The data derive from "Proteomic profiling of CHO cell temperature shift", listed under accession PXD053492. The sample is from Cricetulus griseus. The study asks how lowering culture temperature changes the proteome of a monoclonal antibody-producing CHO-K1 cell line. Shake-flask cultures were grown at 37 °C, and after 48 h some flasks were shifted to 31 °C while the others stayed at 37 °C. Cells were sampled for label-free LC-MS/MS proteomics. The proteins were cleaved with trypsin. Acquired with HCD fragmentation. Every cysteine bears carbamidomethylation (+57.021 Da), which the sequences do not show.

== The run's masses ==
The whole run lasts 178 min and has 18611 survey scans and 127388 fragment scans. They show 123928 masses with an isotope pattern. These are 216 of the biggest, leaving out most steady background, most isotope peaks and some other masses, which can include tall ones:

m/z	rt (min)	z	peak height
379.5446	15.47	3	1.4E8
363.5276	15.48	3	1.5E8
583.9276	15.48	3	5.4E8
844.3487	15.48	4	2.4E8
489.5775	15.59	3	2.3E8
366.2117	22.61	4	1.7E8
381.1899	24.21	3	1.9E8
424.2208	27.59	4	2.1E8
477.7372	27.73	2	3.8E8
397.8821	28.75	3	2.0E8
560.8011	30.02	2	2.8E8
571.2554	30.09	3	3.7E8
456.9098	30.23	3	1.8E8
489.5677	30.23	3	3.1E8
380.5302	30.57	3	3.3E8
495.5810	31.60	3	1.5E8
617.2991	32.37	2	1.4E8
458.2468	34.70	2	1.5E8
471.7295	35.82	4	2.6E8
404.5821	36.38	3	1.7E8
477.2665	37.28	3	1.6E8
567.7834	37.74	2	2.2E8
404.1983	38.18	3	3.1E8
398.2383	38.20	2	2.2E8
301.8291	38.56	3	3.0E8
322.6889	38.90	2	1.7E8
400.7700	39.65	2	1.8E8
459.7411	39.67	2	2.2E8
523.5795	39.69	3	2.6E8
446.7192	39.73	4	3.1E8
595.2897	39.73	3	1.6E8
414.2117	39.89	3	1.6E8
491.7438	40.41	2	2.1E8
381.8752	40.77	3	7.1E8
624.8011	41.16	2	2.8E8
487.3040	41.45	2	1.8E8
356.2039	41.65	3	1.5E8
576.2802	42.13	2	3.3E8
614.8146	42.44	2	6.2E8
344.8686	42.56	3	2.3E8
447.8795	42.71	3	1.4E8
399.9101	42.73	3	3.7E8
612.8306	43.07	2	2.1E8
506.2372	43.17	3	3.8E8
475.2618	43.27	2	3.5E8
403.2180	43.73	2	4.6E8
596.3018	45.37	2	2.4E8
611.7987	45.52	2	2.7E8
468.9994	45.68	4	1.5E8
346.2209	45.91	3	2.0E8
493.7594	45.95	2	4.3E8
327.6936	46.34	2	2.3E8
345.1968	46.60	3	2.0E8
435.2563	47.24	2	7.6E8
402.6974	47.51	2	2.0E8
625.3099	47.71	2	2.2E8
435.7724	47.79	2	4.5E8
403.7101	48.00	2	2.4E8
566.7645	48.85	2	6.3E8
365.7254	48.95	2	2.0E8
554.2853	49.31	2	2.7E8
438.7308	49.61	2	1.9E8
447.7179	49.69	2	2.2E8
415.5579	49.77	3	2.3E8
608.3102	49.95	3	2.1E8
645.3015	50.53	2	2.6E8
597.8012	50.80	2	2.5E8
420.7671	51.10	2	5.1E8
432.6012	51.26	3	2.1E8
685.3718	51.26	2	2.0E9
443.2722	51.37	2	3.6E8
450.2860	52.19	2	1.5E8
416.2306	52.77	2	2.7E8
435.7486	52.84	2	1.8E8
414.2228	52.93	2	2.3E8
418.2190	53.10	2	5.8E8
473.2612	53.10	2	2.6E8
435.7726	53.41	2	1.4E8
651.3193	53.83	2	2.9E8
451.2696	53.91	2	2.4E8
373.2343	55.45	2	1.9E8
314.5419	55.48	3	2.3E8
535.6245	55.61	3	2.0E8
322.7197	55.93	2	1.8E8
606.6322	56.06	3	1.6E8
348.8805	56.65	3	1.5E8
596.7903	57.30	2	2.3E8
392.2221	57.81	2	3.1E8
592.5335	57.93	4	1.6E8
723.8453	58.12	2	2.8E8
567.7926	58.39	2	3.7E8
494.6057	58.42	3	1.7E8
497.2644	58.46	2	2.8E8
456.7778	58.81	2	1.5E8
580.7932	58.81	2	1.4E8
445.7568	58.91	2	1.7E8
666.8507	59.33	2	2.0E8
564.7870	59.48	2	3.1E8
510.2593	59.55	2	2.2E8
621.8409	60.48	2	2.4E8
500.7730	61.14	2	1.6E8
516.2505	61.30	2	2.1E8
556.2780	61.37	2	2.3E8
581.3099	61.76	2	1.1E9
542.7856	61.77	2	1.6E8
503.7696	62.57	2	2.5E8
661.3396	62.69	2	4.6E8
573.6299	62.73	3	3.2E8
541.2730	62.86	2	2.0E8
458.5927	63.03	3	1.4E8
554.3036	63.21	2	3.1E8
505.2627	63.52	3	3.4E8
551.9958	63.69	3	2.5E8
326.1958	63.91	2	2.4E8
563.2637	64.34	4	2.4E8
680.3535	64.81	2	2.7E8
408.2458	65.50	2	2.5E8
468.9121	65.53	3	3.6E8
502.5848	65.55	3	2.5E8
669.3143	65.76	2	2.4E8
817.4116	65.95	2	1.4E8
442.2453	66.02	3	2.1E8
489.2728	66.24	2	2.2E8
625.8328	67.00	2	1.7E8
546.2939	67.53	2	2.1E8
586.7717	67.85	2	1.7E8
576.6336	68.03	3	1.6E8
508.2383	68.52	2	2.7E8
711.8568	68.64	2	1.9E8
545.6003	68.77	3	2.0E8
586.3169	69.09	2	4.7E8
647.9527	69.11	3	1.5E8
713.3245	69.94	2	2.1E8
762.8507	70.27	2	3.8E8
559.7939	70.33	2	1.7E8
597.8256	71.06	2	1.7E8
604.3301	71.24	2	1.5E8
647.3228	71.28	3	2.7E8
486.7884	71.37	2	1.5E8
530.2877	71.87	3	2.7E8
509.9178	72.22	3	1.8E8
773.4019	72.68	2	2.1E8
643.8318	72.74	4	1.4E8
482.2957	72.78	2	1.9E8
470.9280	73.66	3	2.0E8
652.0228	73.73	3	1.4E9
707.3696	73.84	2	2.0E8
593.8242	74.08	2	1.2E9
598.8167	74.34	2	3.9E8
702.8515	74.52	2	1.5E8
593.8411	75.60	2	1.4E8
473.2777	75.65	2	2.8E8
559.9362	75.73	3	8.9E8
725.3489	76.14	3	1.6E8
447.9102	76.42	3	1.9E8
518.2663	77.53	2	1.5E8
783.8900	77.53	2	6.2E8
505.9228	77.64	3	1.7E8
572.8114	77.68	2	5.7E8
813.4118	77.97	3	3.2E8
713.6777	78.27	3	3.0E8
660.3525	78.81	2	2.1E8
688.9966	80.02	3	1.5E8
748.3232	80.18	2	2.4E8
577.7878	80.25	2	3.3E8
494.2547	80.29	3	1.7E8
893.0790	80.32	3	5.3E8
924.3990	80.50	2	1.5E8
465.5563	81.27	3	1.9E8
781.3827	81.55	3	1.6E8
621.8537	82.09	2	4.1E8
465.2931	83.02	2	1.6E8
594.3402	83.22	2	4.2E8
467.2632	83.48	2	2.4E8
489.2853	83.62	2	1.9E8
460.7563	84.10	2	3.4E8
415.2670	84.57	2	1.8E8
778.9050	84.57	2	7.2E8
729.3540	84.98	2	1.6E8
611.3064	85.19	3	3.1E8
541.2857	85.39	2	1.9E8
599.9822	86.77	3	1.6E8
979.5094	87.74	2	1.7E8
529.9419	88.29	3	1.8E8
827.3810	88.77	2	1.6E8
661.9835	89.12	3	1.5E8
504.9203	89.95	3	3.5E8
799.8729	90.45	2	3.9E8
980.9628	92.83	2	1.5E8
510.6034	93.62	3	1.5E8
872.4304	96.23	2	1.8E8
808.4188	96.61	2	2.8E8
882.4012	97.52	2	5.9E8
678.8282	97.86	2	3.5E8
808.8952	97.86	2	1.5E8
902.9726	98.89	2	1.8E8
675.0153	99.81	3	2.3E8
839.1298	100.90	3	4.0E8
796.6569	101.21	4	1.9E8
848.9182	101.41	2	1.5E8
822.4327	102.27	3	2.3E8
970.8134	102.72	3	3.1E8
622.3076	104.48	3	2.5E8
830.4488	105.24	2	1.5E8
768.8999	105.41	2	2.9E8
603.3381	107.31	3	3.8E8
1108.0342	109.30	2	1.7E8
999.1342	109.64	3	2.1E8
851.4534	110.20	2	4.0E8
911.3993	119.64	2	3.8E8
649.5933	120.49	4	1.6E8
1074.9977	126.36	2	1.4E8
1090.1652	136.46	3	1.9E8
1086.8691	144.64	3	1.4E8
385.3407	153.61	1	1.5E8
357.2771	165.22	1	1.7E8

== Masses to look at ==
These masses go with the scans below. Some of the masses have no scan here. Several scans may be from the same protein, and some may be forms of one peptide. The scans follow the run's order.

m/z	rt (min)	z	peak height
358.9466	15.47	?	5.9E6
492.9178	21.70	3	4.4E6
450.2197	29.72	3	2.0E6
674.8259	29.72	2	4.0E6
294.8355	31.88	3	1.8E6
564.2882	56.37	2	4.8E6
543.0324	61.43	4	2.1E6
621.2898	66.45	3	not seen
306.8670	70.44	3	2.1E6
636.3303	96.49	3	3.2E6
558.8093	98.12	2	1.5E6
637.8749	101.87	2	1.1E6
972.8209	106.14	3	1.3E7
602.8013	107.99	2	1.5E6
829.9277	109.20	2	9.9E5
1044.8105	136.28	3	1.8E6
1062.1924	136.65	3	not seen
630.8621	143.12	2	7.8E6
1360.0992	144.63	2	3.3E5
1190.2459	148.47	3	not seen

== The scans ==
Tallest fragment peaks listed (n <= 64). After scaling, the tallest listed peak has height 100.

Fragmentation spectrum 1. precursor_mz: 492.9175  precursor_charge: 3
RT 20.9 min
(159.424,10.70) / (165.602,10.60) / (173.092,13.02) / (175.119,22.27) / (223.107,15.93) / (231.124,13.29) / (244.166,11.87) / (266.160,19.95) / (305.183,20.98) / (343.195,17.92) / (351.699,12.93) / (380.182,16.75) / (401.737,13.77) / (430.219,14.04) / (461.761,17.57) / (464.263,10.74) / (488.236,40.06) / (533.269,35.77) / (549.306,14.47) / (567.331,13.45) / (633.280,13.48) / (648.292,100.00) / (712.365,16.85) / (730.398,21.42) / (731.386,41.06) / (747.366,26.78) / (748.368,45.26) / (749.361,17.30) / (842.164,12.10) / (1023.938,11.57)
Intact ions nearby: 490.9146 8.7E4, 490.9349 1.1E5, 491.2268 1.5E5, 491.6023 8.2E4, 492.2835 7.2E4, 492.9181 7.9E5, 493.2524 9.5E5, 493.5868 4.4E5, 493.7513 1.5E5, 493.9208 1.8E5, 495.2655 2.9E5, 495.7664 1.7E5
Ranked matches:
1) KHTLSYVDNNTGK (99%)
Marked peaks: 266.160 [b2]; 305.183 [y3]; 533.269 [y5]; 549.306 [b5-H2O]; 567.331 [b5]; 648.292 [y6]; 712.365 [b6-H2O]; 730.398 [b6]; 747.366 [y7]

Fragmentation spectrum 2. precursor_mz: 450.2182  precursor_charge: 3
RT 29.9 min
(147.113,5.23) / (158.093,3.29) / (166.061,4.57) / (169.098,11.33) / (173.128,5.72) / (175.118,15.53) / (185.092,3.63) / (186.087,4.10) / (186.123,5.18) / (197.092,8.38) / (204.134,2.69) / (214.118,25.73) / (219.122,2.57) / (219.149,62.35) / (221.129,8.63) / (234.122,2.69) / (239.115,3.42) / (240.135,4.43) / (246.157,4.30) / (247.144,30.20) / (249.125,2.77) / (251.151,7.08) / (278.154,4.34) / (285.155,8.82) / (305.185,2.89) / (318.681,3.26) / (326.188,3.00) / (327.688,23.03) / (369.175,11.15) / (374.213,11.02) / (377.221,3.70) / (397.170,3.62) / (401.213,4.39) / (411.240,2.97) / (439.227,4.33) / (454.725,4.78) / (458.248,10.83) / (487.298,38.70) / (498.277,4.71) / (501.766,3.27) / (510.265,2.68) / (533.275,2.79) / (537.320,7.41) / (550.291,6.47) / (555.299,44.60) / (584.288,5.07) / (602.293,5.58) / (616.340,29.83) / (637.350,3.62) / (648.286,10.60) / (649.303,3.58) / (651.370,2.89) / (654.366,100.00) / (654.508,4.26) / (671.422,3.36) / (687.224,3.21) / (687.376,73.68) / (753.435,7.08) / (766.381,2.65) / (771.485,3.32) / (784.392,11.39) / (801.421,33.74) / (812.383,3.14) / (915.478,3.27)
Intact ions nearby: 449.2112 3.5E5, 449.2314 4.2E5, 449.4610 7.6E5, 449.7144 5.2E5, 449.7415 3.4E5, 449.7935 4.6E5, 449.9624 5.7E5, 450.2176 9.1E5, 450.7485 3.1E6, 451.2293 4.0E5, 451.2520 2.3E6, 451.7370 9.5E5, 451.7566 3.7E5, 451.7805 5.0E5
Compared with scan 1, this peptide measures about 128.10 Da lighter. Recurring here: scan 1's y3, y5 and y6. Moved by the same mass: that scan's b5 to 439.227 (b4 here), b6 to 602.293 (b5 here).
Ranked matches:
1) HTLSYVDNNTGK (90%)
Marked peaks: 147.113 [y1]; 186.123 [y2-H2O]; 204.134 [y2]; 239.115 [b2]; 305.185 [y3]; 401.213 [y4-H2O]; 439.227 [b4]; 533.275 [y5]; 584.288 [b5-H2O]; 602.293 [b5]; 648.286 [y6]
Looks chimeric with: FVVGSHVR (2+, m/z 450.76): 175.118 [y1]; 247.144 [b2]; 498.277 [y4]; 555.299 [y5]; 654.366 [y6]; 753.435 [y7]

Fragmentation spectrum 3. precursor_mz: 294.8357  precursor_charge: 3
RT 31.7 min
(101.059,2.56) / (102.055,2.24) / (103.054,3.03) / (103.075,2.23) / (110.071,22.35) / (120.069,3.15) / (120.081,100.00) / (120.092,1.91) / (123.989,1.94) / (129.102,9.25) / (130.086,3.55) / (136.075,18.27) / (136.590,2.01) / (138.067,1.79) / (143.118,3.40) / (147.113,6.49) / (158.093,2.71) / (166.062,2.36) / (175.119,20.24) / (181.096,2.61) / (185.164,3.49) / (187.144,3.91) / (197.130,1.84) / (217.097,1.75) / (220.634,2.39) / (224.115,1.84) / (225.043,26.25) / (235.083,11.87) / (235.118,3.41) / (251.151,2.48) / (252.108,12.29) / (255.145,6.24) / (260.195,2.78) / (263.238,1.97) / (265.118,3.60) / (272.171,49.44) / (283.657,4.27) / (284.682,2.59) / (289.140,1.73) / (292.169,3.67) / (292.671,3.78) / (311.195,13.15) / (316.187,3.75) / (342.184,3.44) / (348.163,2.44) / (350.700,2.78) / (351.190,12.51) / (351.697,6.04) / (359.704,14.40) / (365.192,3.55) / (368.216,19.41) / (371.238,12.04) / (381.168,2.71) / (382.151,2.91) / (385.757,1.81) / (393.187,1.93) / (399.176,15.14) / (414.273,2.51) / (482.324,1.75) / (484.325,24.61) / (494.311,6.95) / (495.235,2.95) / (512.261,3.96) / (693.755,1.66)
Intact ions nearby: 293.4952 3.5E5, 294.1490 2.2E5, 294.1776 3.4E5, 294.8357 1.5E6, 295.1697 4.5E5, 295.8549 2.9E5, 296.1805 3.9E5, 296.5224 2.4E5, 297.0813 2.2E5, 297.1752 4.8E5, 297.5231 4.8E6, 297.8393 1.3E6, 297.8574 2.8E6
Ranked matches:
1) FNHLVPR (99%)
Marked peaks: 110.071 [imm. H]; 120.081 [imm. F]; 136.590 [y2++]; 158.093 [y1-NH3]; 175.119 [y1]; 197.130 [internal VP]; 224.115 [internal NH-CO]; 251.151 [internal HL]; 252.108 [internal NH]; 255.145 [y2-NH3]; 272.171 [y2]; 311.195 [y5++]; 359.704 [y6-NH3++]; 365.192 [internal NHL]; 368.216 [y6++]; 371.238 [y3]; 381.168 [b3-H2O]; 382.151 [b3-NH3]; 399.176 [b3]; 484.325 [y4]; 495.235 [b4-NH3]; 512.261 [b4]

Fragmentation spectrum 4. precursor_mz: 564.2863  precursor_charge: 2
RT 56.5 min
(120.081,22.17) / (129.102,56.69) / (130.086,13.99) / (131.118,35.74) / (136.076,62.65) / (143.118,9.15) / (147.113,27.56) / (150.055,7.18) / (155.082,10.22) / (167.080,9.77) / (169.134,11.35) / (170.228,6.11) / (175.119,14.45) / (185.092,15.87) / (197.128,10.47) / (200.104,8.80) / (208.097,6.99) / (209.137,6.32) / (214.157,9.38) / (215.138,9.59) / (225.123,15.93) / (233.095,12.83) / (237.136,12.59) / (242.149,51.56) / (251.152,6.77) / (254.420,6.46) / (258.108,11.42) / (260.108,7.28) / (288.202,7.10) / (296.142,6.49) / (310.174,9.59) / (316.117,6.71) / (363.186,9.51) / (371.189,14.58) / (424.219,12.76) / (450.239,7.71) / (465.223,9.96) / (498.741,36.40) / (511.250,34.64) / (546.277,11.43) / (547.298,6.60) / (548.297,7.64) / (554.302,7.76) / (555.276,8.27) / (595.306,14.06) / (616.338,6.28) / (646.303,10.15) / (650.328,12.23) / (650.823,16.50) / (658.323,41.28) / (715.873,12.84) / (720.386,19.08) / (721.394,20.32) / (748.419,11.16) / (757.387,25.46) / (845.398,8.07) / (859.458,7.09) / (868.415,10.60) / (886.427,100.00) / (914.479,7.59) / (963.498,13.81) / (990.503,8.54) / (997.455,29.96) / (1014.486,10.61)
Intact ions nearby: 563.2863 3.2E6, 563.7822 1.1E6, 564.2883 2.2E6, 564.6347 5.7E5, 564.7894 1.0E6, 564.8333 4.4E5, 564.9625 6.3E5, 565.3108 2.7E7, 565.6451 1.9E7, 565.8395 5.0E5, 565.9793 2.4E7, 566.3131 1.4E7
Ranked matches:
1) IQEVFSNYK (99%)
Marked peaks: 120.081 [imm. F]; 129.102 [y1-H2O]; 130.086 [y1-NH3]; 136.076 [imm. Y]; 147.113 [y1]; 214.157 [a2]; 225.123 [b2-NH3]; 242.149 [b2]; 258.108 [internal QE]; 310.174 [y2]; 371.189 [b3]; 424.219 [y3]; 498.741 [y8-H2O++]; 511.250 [y4]; 658.323 [y5]; 757.387 [y6]; 868.415 [y7-H2O]; 886.427 [y7]; 997.455 [y8-NH3]; 1014.486 [y8]

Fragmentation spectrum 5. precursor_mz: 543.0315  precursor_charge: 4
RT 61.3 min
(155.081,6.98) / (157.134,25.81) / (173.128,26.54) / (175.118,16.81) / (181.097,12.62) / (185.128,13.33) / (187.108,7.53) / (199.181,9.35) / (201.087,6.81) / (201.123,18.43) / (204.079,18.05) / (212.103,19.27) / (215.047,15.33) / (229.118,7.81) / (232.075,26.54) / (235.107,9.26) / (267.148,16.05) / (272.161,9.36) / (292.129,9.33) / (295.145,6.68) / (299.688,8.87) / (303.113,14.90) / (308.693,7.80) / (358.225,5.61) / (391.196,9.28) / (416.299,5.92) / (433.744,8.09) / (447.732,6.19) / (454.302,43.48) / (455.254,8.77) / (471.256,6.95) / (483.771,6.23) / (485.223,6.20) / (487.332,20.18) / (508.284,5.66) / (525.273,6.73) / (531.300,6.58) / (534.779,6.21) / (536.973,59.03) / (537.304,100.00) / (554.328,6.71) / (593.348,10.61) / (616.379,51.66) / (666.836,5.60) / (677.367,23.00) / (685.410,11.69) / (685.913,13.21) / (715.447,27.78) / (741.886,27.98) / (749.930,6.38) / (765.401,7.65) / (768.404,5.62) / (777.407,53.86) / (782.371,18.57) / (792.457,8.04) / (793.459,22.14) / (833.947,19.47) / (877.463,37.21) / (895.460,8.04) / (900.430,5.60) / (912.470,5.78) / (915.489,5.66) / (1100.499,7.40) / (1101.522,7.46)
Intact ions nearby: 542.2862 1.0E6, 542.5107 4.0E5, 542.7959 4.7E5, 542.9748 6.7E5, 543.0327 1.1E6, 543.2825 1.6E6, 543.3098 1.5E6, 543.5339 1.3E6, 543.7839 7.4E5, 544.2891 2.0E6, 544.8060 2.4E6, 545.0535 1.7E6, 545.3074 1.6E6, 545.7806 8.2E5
Ranked matches:
1) ACALSIAESCRPGDKVPPIK (90%)
Marked peaks: 204.079 [a2]; 232.075 [b2]; 272.161 [internal ALS]; 303.113 [b3]; 454.302 [y4]; 525.273 [y19++++]; 677.367 [y12++]; 741.886 [y13++]; 768.404 [y14-H2O++]; 777.407 [y14++]; 833.947 [y15++]; 877.463 [y16++]
Looks chimeric with: QEALKNDLVEALKR (3+, m/z 542.98): 175.118 [y1]; 416.299 [y3]; 487.332 [y4]; 616.379 [y5]; 715.447 [y6]

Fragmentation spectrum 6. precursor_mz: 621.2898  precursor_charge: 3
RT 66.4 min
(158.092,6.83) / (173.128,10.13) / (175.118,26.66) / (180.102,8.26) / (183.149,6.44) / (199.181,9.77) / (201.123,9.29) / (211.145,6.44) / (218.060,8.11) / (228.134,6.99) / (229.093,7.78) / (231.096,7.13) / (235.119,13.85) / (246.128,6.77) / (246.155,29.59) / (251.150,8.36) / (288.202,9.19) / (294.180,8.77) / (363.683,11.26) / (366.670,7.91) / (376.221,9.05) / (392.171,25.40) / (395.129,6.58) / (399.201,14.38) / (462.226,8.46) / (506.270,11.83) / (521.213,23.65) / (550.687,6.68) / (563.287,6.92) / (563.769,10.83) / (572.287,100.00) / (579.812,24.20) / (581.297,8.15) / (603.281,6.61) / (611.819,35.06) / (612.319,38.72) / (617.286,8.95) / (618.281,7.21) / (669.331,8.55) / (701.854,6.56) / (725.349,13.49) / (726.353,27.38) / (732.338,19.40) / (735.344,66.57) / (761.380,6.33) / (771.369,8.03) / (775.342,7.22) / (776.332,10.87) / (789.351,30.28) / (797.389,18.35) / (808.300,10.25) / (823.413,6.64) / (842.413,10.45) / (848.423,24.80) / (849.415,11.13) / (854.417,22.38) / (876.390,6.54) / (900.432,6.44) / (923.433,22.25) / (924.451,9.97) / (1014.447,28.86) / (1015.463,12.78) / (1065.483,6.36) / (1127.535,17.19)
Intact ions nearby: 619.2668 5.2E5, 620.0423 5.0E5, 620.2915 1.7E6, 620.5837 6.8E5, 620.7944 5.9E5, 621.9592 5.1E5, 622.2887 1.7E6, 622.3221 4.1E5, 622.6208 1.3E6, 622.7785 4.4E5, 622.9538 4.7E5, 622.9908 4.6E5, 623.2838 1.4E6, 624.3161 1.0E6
Ranked matches:
1) HPTGIYGAGCLITEGCR (99%)
Marked peaks: 158.092 [y1-NH3]; 175.118 [y1]; 235.119 [b2]; 363.683 [b7++]; 392.171 [y3]; 399.201 [b8++]; 506.270 [b5]; 521.213 [y4]; 669.331 [b6]; 726.353 [b7]; 735.344 [y6]; 797.389 [b8]; 848.423 [y7]; 854.417 [b9]; 1014.447 [b10]; 1065.483 [y9]; 1127.535 [b11]

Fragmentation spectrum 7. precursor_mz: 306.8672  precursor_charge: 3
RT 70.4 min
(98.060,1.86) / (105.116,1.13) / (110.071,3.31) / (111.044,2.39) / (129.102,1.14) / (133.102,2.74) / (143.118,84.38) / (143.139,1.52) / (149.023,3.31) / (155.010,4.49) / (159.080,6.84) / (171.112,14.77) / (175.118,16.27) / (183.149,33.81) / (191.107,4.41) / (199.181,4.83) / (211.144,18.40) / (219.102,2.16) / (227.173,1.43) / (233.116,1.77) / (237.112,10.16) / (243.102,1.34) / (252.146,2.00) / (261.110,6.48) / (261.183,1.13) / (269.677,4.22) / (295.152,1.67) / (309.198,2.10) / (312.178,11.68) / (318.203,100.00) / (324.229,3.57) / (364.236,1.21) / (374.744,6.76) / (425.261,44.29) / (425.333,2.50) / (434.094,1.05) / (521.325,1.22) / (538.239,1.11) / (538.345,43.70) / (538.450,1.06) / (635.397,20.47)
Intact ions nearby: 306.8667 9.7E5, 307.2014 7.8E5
Ranked matches:
1) GLLPLLHR (99%)
Marked peaks: 110.071 [imm. H]; 143.118 [a2]; 171.112 [b2]; 175.118 [y1]; 183.149 [internal LP-CO]; 199.181 [internal LL-CO]; 211.144 [internal LP]; 227.173 [internal LL]; 269.677 [y4++]; 295.152 [y2-NH3]; 312.178 [y2]; 318.203 [y5++]; 324.229 [internal LLP]; 364.236 [internal LLH]; 374.744 [y6++]; 425.261 [y3]; 538.345 [y4]; 635.397 [y5]

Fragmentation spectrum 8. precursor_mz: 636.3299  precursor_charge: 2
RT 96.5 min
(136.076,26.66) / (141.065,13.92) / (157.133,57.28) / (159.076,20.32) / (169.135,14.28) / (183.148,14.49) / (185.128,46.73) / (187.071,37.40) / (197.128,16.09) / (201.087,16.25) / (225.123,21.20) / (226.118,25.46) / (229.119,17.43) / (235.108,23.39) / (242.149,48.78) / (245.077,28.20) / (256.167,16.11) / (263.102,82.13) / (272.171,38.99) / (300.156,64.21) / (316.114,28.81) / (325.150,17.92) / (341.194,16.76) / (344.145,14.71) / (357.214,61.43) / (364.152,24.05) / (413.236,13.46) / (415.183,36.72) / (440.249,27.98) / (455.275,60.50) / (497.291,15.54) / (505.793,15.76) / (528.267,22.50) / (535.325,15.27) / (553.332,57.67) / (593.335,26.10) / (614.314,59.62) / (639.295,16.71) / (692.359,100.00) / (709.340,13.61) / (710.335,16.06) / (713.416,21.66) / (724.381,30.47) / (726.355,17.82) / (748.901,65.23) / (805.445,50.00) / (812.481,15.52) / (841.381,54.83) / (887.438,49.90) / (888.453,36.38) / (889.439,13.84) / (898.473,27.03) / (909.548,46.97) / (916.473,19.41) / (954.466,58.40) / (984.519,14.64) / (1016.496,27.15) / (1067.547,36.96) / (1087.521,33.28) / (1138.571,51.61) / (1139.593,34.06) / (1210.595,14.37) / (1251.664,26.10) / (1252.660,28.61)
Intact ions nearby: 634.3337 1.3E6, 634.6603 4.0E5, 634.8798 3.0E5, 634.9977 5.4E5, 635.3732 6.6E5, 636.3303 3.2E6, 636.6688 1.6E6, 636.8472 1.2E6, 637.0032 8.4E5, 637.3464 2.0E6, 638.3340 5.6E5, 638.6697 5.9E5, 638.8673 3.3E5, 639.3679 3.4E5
Ranked matches:
1) ALAEYMTVFAR (90%)
Marked peaks: 136.076 [imm. Y]; 157.133 [a2]; 185.128 [b2]; 256.167 [b3]; 593.335 [y5]; 724.381 [y6]; 887.438 [y7]; 1016.496 [y8]; 1087.521 [y9]
Looks chimeric with: IQADEVIAILDQEQHGK (3+, m/z 636.33): 242.149 [b2]; 341.194 [y3]; 726.355 [y6]; 841.381 [y7]; 954.466 [y8]; 1067.547 [y9]; 1251.664 [y11]

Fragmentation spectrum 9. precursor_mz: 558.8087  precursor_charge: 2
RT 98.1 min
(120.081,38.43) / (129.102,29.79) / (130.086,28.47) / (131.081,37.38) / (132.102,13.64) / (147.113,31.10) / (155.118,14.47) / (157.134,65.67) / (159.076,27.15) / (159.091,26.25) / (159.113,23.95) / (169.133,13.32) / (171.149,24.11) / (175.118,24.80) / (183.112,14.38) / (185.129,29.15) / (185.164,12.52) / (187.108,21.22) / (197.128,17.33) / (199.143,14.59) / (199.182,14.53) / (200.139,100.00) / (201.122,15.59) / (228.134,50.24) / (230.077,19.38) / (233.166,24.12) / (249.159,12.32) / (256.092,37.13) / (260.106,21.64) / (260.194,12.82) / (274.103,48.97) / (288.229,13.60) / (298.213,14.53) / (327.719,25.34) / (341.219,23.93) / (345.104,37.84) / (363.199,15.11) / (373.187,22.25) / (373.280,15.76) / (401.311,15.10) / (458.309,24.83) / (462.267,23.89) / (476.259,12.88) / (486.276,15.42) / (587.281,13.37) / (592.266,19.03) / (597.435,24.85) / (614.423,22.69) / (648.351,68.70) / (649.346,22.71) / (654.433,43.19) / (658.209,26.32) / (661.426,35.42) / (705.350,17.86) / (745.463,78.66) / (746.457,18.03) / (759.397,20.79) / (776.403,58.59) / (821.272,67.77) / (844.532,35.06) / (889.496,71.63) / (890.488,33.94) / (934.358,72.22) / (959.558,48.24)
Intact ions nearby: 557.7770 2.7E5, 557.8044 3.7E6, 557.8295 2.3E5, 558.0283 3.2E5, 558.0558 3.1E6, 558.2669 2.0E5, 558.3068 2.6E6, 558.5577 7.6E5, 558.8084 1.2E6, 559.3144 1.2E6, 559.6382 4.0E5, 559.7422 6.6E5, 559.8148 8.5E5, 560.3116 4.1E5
Ranked matches:
1) NLLQWVTSR (99%)
Marked peaks: 159.091 [imm. W]; 175.118 [y1]; 200.139 [a2]; 228.134 [b2]; 341.219 [b3]; 363.199 [y3]; 462.267 [y4]; 648.351 [y5]; 776.403 [y6]; 889.496 [y7]

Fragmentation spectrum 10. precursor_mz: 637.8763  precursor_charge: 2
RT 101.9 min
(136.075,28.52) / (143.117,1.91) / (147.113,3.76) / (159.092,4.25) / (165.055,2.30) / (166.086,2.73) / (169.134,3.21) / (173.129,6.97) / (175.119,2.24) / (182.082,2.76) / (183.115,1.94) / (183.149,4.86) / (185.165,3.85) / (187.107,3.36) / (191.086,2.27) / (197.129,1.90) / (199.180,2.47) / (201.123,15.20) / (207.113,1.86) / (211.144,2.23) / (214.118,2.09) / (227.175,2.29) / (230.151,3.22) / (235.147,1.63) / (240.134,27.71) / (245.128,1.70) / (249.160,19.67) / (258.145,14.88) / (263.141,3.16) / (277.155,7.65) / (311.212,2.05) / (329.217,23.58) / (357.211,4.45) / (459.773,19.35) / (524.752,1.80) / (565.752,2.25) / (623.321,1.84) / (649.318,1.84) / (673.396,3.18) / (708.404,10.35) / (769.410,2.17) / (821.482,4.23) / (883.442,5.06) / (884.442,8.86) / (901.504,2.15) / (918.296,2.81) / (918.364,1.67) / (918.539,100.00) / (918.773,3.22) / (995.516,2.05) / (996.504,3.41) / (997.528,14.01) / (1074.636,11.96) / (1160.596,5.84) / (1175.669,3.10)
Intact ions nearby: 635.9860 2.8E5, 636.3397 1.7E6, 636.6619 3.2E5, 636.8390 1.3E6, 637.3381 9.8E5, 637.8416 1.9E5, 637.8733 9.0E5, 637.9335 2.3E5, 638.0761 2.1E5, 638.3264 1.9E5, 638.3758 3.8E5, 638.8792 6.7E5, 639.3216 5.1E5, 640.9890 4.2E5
Ranked matches:
1) VTGVPLGYLLSR (99%)
Marked peaks: 136.075 [imm. Y]; 169.134 [internal VP-CO]; 173.129 [a2]; 175.119 [y1]; 183.115 [b2-H2O]; 183.149 [internal PL-CO]; 197.129 [internal VP]; 199.180 [internal LL-CO]; 201.123 [b2]; 211.144 [internal PL]; 227.175 [internal LL]; 230.151 [a3]; 240.134 [b3-H2O]; 245.128 [y2-NH3]; 249.160 [internal YL-CO]; 258.145 [b3]; 277.155 [internal YL]; 329.217 [a4]; 357.211 [b4]; 459.773 [y8++]; 708.404 [y6]; 821.482 [y7]; 901.504 [y8-NH3]; 918.539 [y8]; 1074.636 [y10]; 1175.669 [y11]

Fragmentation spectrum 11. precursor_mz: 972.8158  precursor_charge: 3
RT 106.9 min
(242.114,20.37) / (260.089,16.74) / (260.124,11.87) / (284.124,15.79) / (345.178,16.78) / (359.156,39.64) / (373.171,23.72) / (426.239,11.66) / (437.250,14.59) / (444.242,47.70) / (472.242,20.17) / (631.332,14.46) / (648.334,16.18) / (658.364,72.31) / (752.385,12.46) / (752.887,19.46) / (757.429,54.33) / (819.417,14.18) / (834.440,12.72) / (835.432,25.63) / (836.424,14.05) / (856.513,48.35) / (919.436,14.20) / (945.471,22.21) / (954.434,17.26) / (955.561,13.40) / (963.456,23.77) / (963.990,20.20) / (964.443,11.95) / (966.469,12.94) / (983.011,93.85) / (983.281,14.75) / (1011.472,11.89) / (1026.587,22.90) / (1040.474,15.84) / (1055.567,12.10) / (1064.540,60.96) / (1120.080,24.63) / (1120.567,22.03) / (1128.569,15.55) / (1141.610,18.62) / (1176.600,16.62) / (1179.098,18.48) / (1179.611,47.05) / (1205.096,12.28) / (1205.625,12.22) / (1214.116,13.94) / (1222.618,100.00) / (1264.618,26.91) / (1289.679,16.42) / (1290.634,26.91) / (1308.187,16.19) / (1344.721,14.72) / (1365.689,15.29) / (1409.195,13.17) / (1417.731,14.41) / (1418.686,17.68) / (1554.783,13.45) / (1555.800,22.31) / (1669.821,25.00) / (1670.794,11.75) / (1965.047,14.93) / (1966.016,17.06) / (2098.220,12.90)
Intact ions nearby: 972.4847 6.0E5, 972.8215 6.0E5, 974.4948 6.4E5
Ranked matches:
1) VSDGISTQYPVVDHEFDAVVVGAGGAGLR via the M+1 peak (90%)
Marked peaks: 260.089 [internal SDG]; 284.124 [b3-H2O]; 359.156 [b4]; 373.171 [internal SDGI]; 444.242 [a5]; 472.242 [b5]; 658.364 [y8]; 757.429 [y9]; 835.432 [y17++]; 856.513 [y10]; 955.561 [y11]; 966.469 [precursor-H2O+++]; 983.011 [y20++]; 1026.587 [y12]; 1064.540 [y21++]; 1120.080 [y22-NH3++]; 1120.567 [b21-H2O++]; 1128.569 [y22++]; 1141.610 [y13]; 1179.098 [y23++]; 1214.116 [y24-NH3++]; 1222.618 [y24++]; 1417.731 [y15]; 1554.783 [y16]; 1669.821 [y17]; 1965.047 [y20]

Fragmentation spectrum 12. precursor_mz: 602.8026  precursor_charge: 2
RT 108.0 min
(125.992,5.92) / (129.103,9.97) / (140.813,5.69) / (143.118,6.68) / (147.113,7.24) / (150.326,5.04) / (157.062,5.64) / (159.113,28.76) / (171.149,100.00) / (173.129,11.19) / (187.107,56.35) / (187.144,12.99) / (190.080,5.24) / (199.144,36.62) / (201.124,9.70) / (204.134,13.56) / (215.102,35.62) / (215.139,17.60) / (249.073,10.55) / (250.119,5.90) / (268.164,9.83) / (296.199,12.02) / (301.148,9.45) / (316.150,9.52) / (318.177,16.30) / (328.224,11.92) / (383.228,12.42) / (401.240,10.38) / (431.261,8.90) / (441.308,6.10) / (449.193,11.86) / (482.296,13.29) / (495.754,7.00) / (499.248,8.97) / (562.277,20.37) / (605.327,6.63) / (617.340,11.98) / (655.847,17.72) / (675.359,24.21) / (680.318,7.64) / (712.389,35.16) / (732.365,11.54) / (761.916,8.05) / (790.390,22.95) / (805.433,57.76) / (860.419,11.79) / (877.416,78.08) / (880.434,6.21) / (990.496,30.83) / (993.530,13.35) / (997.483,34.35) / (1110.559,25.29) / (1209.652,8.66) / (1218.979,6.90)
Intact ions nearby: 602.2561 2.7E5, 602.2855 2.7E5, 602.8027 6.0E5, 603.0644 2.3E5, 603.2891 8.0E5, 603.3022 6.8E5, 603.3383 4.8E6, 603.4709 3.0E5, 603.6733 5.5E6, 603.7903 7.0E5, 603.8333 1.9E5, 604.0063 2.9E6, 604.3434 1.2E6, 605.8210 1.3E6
Ranked matches:
1) DVISDLLCNR (99%)
Marked peaks: 187.107 [a2]; 215.102 [b2]; 316.150 [internal ISD]; 449.193 [y3]; 495.754 [y8++]; 562.277 [y4]; 675.359 [y5]; 790.390 [y6]; 877.416 [y7]; 990.496 [y8]

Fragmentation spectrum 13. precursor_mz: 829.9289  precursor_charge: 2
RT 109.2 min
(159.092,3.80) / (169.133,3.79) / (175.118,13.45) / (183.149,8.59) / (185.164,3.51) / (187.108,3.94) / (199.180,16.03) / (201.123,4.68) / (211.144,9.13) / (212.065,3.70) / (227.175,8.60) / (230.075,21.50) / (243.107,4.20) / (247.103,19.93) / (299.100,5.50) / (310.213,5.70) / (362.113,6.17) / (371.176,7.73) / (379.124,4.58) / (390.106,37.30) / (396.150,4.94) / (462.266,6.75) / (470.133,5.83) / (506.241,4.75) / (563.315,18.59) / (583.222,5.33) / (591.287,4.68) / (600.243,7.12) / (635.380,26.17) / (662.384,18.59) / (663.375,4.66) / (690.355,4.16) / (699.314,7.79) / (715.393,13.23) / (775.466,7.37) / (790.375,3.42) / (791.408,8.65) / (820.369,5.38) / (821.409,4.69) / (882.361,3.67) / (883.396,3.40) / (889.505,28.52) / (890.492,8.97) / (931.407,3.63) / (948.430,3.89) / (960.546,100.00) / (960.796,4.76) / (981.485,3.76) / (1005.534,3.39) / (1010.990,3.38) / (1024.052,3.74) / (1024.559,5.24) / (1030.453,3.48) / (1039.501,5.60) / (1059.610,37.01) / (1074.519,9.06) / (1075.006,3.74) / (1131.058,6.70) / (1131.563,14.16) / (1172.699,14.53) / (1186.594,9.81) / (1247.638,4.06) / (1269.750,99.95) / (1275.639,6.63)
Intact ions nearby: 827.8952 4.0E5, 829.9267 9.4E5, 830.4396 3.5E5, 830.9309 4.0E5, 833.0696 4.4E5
Ranked matches:
1) DNCPLVANLVTSSLR (99%)
Marked peaks: 175.118 [y1]; 183.149 [internal PL-CO]; 201.123 [internal VT]; 211.144 [internal PL]; 212.065 [b2-H2O]; 230.075 [b2]; 310.213 [internal PLV]; 362.113 [a3]; 371.176 [internal CPL]; 390.106 [b3]; 462.266 [y4]; 470.133 [b4-NH3]; 563.315 [y5]; 583.222 [b5-NH3]; 600.243 [b5]; 635.380 [y12++]; 662.384 [y6]; 699.314 [b6]; 715.393 [y13++]; 775.466 [y7]; 821.409 [precursor-NH3++]; 889.505 [y8]; 960.546 [y9]; 1059.610 [y10]; 1172.699 [y11]; 1269.750 [y12]

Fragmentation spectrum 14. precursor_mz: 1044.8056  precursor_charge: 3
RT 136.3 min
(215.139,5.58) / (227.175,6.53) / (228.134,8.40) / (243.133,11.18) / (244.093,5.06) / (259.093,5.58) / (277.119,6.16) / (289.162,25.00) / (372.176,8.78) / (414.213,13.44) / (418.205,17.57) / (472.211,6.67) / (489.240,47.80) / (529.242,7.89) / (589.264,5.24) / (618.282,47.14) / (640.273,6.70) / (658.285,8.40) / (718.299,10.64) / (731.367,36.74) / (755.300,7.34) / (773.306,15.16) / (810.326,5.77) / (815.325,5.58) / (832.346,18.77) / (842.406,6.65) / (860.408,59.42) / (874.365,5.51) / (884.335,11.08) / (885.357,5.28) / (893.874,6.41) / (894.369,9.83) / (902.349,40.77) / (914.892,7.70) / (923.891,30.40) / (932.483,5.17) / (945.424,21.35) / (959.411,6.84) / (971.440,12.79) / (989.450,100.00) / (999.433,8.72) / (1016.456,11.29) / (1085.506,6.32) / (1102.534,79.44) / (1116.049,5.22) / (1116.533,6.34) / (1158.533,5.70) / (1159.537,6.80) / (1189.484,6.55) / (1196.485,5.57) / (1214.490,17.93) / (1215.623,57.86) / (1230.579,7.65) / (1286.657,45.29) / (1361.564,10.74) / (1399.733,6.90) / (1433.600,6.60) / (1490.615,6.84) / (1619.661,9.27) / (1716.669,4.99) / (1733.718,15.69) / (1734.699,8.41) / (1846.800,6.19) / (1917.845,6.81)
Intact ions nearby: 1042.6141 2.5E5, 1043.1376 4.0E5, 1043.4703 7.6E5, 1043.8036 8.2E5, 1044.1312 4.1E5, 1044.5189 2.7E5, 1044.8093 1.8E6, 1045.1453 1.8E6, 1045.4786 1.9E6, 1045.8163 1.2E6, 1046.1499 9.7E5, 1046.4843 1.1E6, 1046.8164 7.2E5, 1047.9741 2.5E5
Ranked matches:
1) GGLWDEDEPSQFEENLALLEEIEAENR (99%)
Marked peaks: 215.139 [internal LE-CO]; 227.175 [internal LL]; 228.134 [b3]; 243.133 [internal LE]; 244.093 [internal EN]; 259.093 [internal EE]; 277.119 [internal FE]; 289.162 [y2]; 372.176 [internal LEE]; 414.213 [b4]; 418.205 [y3]; 472.211 [y4-NH3]; 489.240 [y4]; 529.242 [b5]; 589.264 [internal PSQFE]; 618.282 [y5]; 640.273 [b6-H2O]; 658.285 [b6]; 718.299 [internal PSQFEE]; 731.367 [y6]; 755.300 [b7-H2O]; 773.306 [b7]; 842.406 [y7-H2O]; 860.408 [y7]; 884.335 [b8-H2O]; 902.349 [b8]; 971.440 [y8-H2O]; 989.450 [y8]; 1085.506 [y9-NH3]; 1102.534 [y9]; 1116.049 [y19++]; 1196.485 [b11-H2O]; 1214.490 [b11]; 1215.623 [y10]; 1286.657 [y11]; 1361.564 [b12]; 1399.733 [y12]; 1490.615 [b13]; 1619.661 [b14]; 1716.669 [b15-NH3]; 1733.718 [b15]; 1846.800 [b16]; 1917.845 [b17]

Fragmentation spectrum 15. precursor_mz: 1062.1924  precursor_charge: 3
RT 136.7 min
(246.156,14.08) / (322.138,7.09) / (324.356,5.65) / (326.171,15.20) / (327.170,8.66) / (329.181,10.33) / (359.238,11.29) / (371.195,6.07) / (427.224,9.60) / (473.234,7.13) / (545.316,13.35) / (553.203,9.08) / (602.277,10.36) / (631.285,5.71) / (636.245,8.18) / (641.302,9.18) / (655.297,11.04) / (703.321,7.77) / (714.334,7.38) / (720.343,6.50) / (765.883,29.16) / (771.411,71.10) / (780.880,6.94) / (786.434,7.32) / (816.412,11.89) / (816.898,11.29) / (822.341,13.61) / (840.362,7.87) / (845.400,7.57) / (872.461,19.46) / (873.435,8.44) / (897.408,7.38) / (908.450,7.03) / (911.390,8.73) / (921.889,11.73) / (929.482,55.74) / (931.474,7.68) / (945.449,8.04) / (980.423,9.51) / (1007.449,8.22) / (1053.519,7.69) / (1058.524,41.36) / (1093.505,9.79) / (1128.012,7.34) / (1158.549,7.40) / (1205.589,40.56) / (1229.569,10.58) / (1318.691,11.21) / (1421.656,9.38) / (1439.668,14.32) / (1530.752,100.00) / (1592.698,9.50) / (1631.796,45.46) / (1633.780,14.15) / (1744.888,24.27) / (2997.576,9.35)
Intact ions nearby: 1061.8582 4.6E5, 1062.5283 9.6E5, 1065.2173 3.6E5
Ranked matches:
1) SAYCATSVASLTNIITPDLFEGTPEWIAR via the M+1 peak (99%)
Marked peaks: 246.156 [y2]; 322.138 [b3]; 326.171 [internal PDL]; 329.181 [internal LTN]; 359.238 [y3]; 545.316 [y4]; 553.203 [b5]; 602.277 [internal PDLFE]; 636.245 [b6-H2O]; 765.883 [y13++]; 771.411 [y6]; 816.412 [y14++]; 822.341 [b8-H2O]; 840.362 [b8]; 872.461 [y7]; 911.390 [b9]; 929.482 [y8]; 980.423 [b10-H2O]; 1058.524 [y9]; 1093.505 [b11-H2O]; 1205.589 [y10]; 1318.691 [y11]; 1421.656 [b14-H2O]; 1439.668 [b14]; 1530.752 [y13]; 1631.796 [y14]; 1744.888 [y15]

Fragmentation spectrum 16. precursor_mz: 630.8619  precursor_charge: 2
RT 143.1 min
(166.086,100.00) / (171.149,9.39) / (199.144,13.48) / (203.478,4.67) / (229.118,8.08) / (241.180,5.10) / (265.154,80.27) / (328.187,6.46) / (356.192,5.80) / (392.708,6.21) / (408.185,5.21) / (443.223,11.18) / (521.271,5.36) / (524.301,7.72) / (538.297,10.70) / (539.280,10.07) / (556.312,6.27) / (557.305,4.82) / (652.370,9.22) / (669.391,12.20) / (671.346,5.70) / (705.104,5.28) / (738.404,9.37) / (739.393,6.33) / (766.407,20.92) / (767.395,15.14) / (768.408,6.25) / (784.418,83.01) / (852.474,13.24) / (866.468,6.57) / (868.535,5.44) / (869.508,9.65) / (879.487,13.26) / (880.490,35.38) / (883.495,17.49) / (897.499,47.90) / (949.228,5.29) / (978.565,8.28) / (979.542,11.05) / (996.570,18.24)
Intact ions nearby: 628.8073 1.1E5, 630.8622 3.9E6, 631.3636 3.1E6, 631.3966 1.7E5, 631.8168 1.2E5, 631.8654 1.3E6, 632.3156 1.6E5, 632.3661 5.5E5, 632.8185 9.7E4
Ranked matches:
1) LGANSLLDLVVF (99%)
Marked peaks: 166.086 [y1]; 171.149 [internal VV-CO]; 199.144 [internal VV]; 229.118 [internal LD]; 265.154 [y2]; 328.187 [internal DLV]; 356.192 [b4]; 443.223 [b5]; 538.297 [b6-H2O]; 539.280 [b6-NH3]; 556.312 [b6]; 652.370 [b7-NH3]; 669.391 [b7]; 766.407 [b8-H2O]; 767.395 [b8-NH3]; 784.418 [b8]; 869.508 [a9]; 879.487 [b9-H2O]; 897.499 [b9]; 978.565 [b10-H2O]; 979.542 [b10-NH3]; 996.570 [b10]

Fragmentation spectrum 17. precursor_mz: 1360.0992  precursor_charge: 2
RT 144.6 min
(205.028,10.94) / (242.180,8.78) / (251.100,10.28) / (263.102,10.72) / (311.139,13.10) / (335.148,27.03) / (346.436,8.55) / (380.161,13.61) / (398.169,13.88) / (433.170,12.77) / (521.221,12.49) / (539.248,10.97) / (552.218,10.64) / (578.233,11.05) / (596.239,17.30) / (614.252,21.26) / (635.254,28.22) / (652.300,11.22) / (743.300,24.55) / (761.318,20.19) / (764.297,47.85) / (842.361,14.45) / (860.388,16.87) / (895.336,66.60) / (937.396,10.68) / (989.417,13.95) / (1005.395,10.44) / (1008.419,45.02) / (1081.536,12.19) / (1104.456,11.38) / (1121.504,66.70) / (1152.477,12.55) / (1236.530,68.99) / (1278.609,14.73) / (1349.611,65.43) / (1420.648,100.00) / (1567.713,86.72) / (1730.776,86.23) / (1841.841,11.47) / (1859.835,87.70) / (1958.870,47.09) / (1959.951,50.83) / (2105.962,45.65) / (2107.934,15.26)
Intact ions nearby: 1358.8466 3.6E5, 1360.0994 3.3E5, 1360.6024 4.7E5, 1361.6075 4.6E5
Ranked matches:
1) FDTSYFVEYFALDLLMENGECR (99%)
Marked peaks: 251.100 [internal SY]; 263.102 [b2]; 311.139 [internal YF]; 335.148 [y2]; 380.161 [internal SYF-H2O]; 398.169 [internal SYF]; 433.170 [b4-H2O]; 539.248 [internal YFVE]; 596.239 [b5-H2O]; 614.252 [b5]; 635.254 [y5]; 743.300 [b6-H2O]; 761.318 [b6]; 764.297 [y6]; 842.361 [b7-H2O]; 860.388 [b7]; 895.336 [y7]; 989.417 [b8]; 1008.419 [y8]; 1121.504 [y9]; 1152.477 [b9]; 1236.530 [y10]; 1349.611 [y11]; 1420.648 [y12]; 1567.713 [y13]; 1730.776 [y14]; 1841.841 [y15-H2O]; 1859.835 [y15]; 1958.870 [y16]; 2105.962 [y17]

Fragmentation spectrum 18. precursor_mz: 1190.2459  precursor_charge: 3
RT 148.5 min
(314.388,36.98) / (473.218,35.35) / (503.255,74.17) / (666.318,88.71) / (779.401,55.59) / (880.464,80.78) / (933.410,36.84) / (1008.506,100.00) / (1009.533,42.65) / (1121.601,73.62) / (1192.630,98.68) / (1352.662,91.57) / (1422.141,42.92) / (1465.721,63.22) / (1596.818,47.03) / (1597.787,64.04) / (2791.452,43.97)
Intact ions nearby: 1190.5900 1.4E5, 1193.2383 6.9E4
Ranked matches:
1) GM(ox)VWNTDLVETLELQNLMLCALQTIYGAEAR (85%)
Marked peaks: 473.218 [internal CALQ]; 503.255 [y5]; 666.318 [y6]; 779.401 [y7]; 933.410 [b8]; 1008.506 [y9]; 1121.601 [y10]; 1192.630 [y11]; 1352.662 [y12]

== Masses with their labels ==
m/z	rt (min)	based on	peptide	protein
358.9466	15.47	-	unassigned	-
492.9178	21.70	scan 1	KHTLSYVDNNTGK	Sdha
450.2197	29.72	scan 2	HTLSYVDNNTGK	Sdha
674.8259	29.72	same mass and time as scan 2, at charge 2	HTLSYVDNNTGK	Sdha
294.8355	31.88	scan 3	FNHLVPR	Churc1
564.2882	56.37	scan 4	IQEVFSNYK	Churc1
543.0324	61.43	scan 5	ACALSIAESCRPGDKVPPIK	Sdha
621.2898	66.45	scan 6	HPTGIYGAGCLITEGCR	Sdha
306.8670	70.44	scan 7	GLLPLLHR	Churc1
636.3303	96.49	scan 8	ALAEYMTVFAR	Junction plakoglobin (G3HLU9)
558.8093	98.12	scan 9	NLLQWVTSR	Churc1
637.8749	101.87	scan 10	VTGVPLGYLLSR	Pold1
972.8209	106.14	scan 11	VSDGISTQYPVVDHEFDAVVVGAGGAGLR via the M+1 peak	Sdha
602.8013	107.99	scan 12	DVISDLLCNR	Pold1
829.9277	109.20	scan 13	DNCPLVANLVTSSLR	Pold1
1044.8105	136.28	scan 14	GGLWDEDEPSQFEENLALLEEIEAENR	Pold1
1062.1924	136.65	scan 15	SAYCATSVASLTNIITPDLFEGTPEWIAR via the M+1 peak	Churc1
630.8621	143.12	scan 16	LGANSLLDLVVF	Sdha
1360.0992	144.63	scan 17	FDTSYFVEYFALDLLMENGECR	Sdha
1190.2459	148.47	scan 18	GM(ox)VWNTDLVETLELQNLMLCALQTIYGAEAR	Sdha

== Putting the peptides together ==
- Scans 1, 2, 5, 6, 11, 16, 17 and 18: 8 peptides of Succinate dehydrogenase [ubiquinone] flavoprotein subunit, mitochondrial (Sdha, A0A3L7I877). These scans cover residues 47-75, 211-232, 296-312, 452-463, 466-485, 555-585 and 624-636 of its 664 residues.
- Scans 3, 4, 7, 9 and 15: 5 peptides of Protein farnesyltransferase subunit beta (Churc1, G3HCE1). These scans cover residues 55-70, 203-231, 272-280 and 306-313 of its 437 residues.
- Scans 10, 12, 13 and 14: 4 peptides of DNA polymerase (Pold1, A0A8C2LHP4). These scans cover residues 20-46, 534-545, 831-845 and 862-871 of its 1103 residues.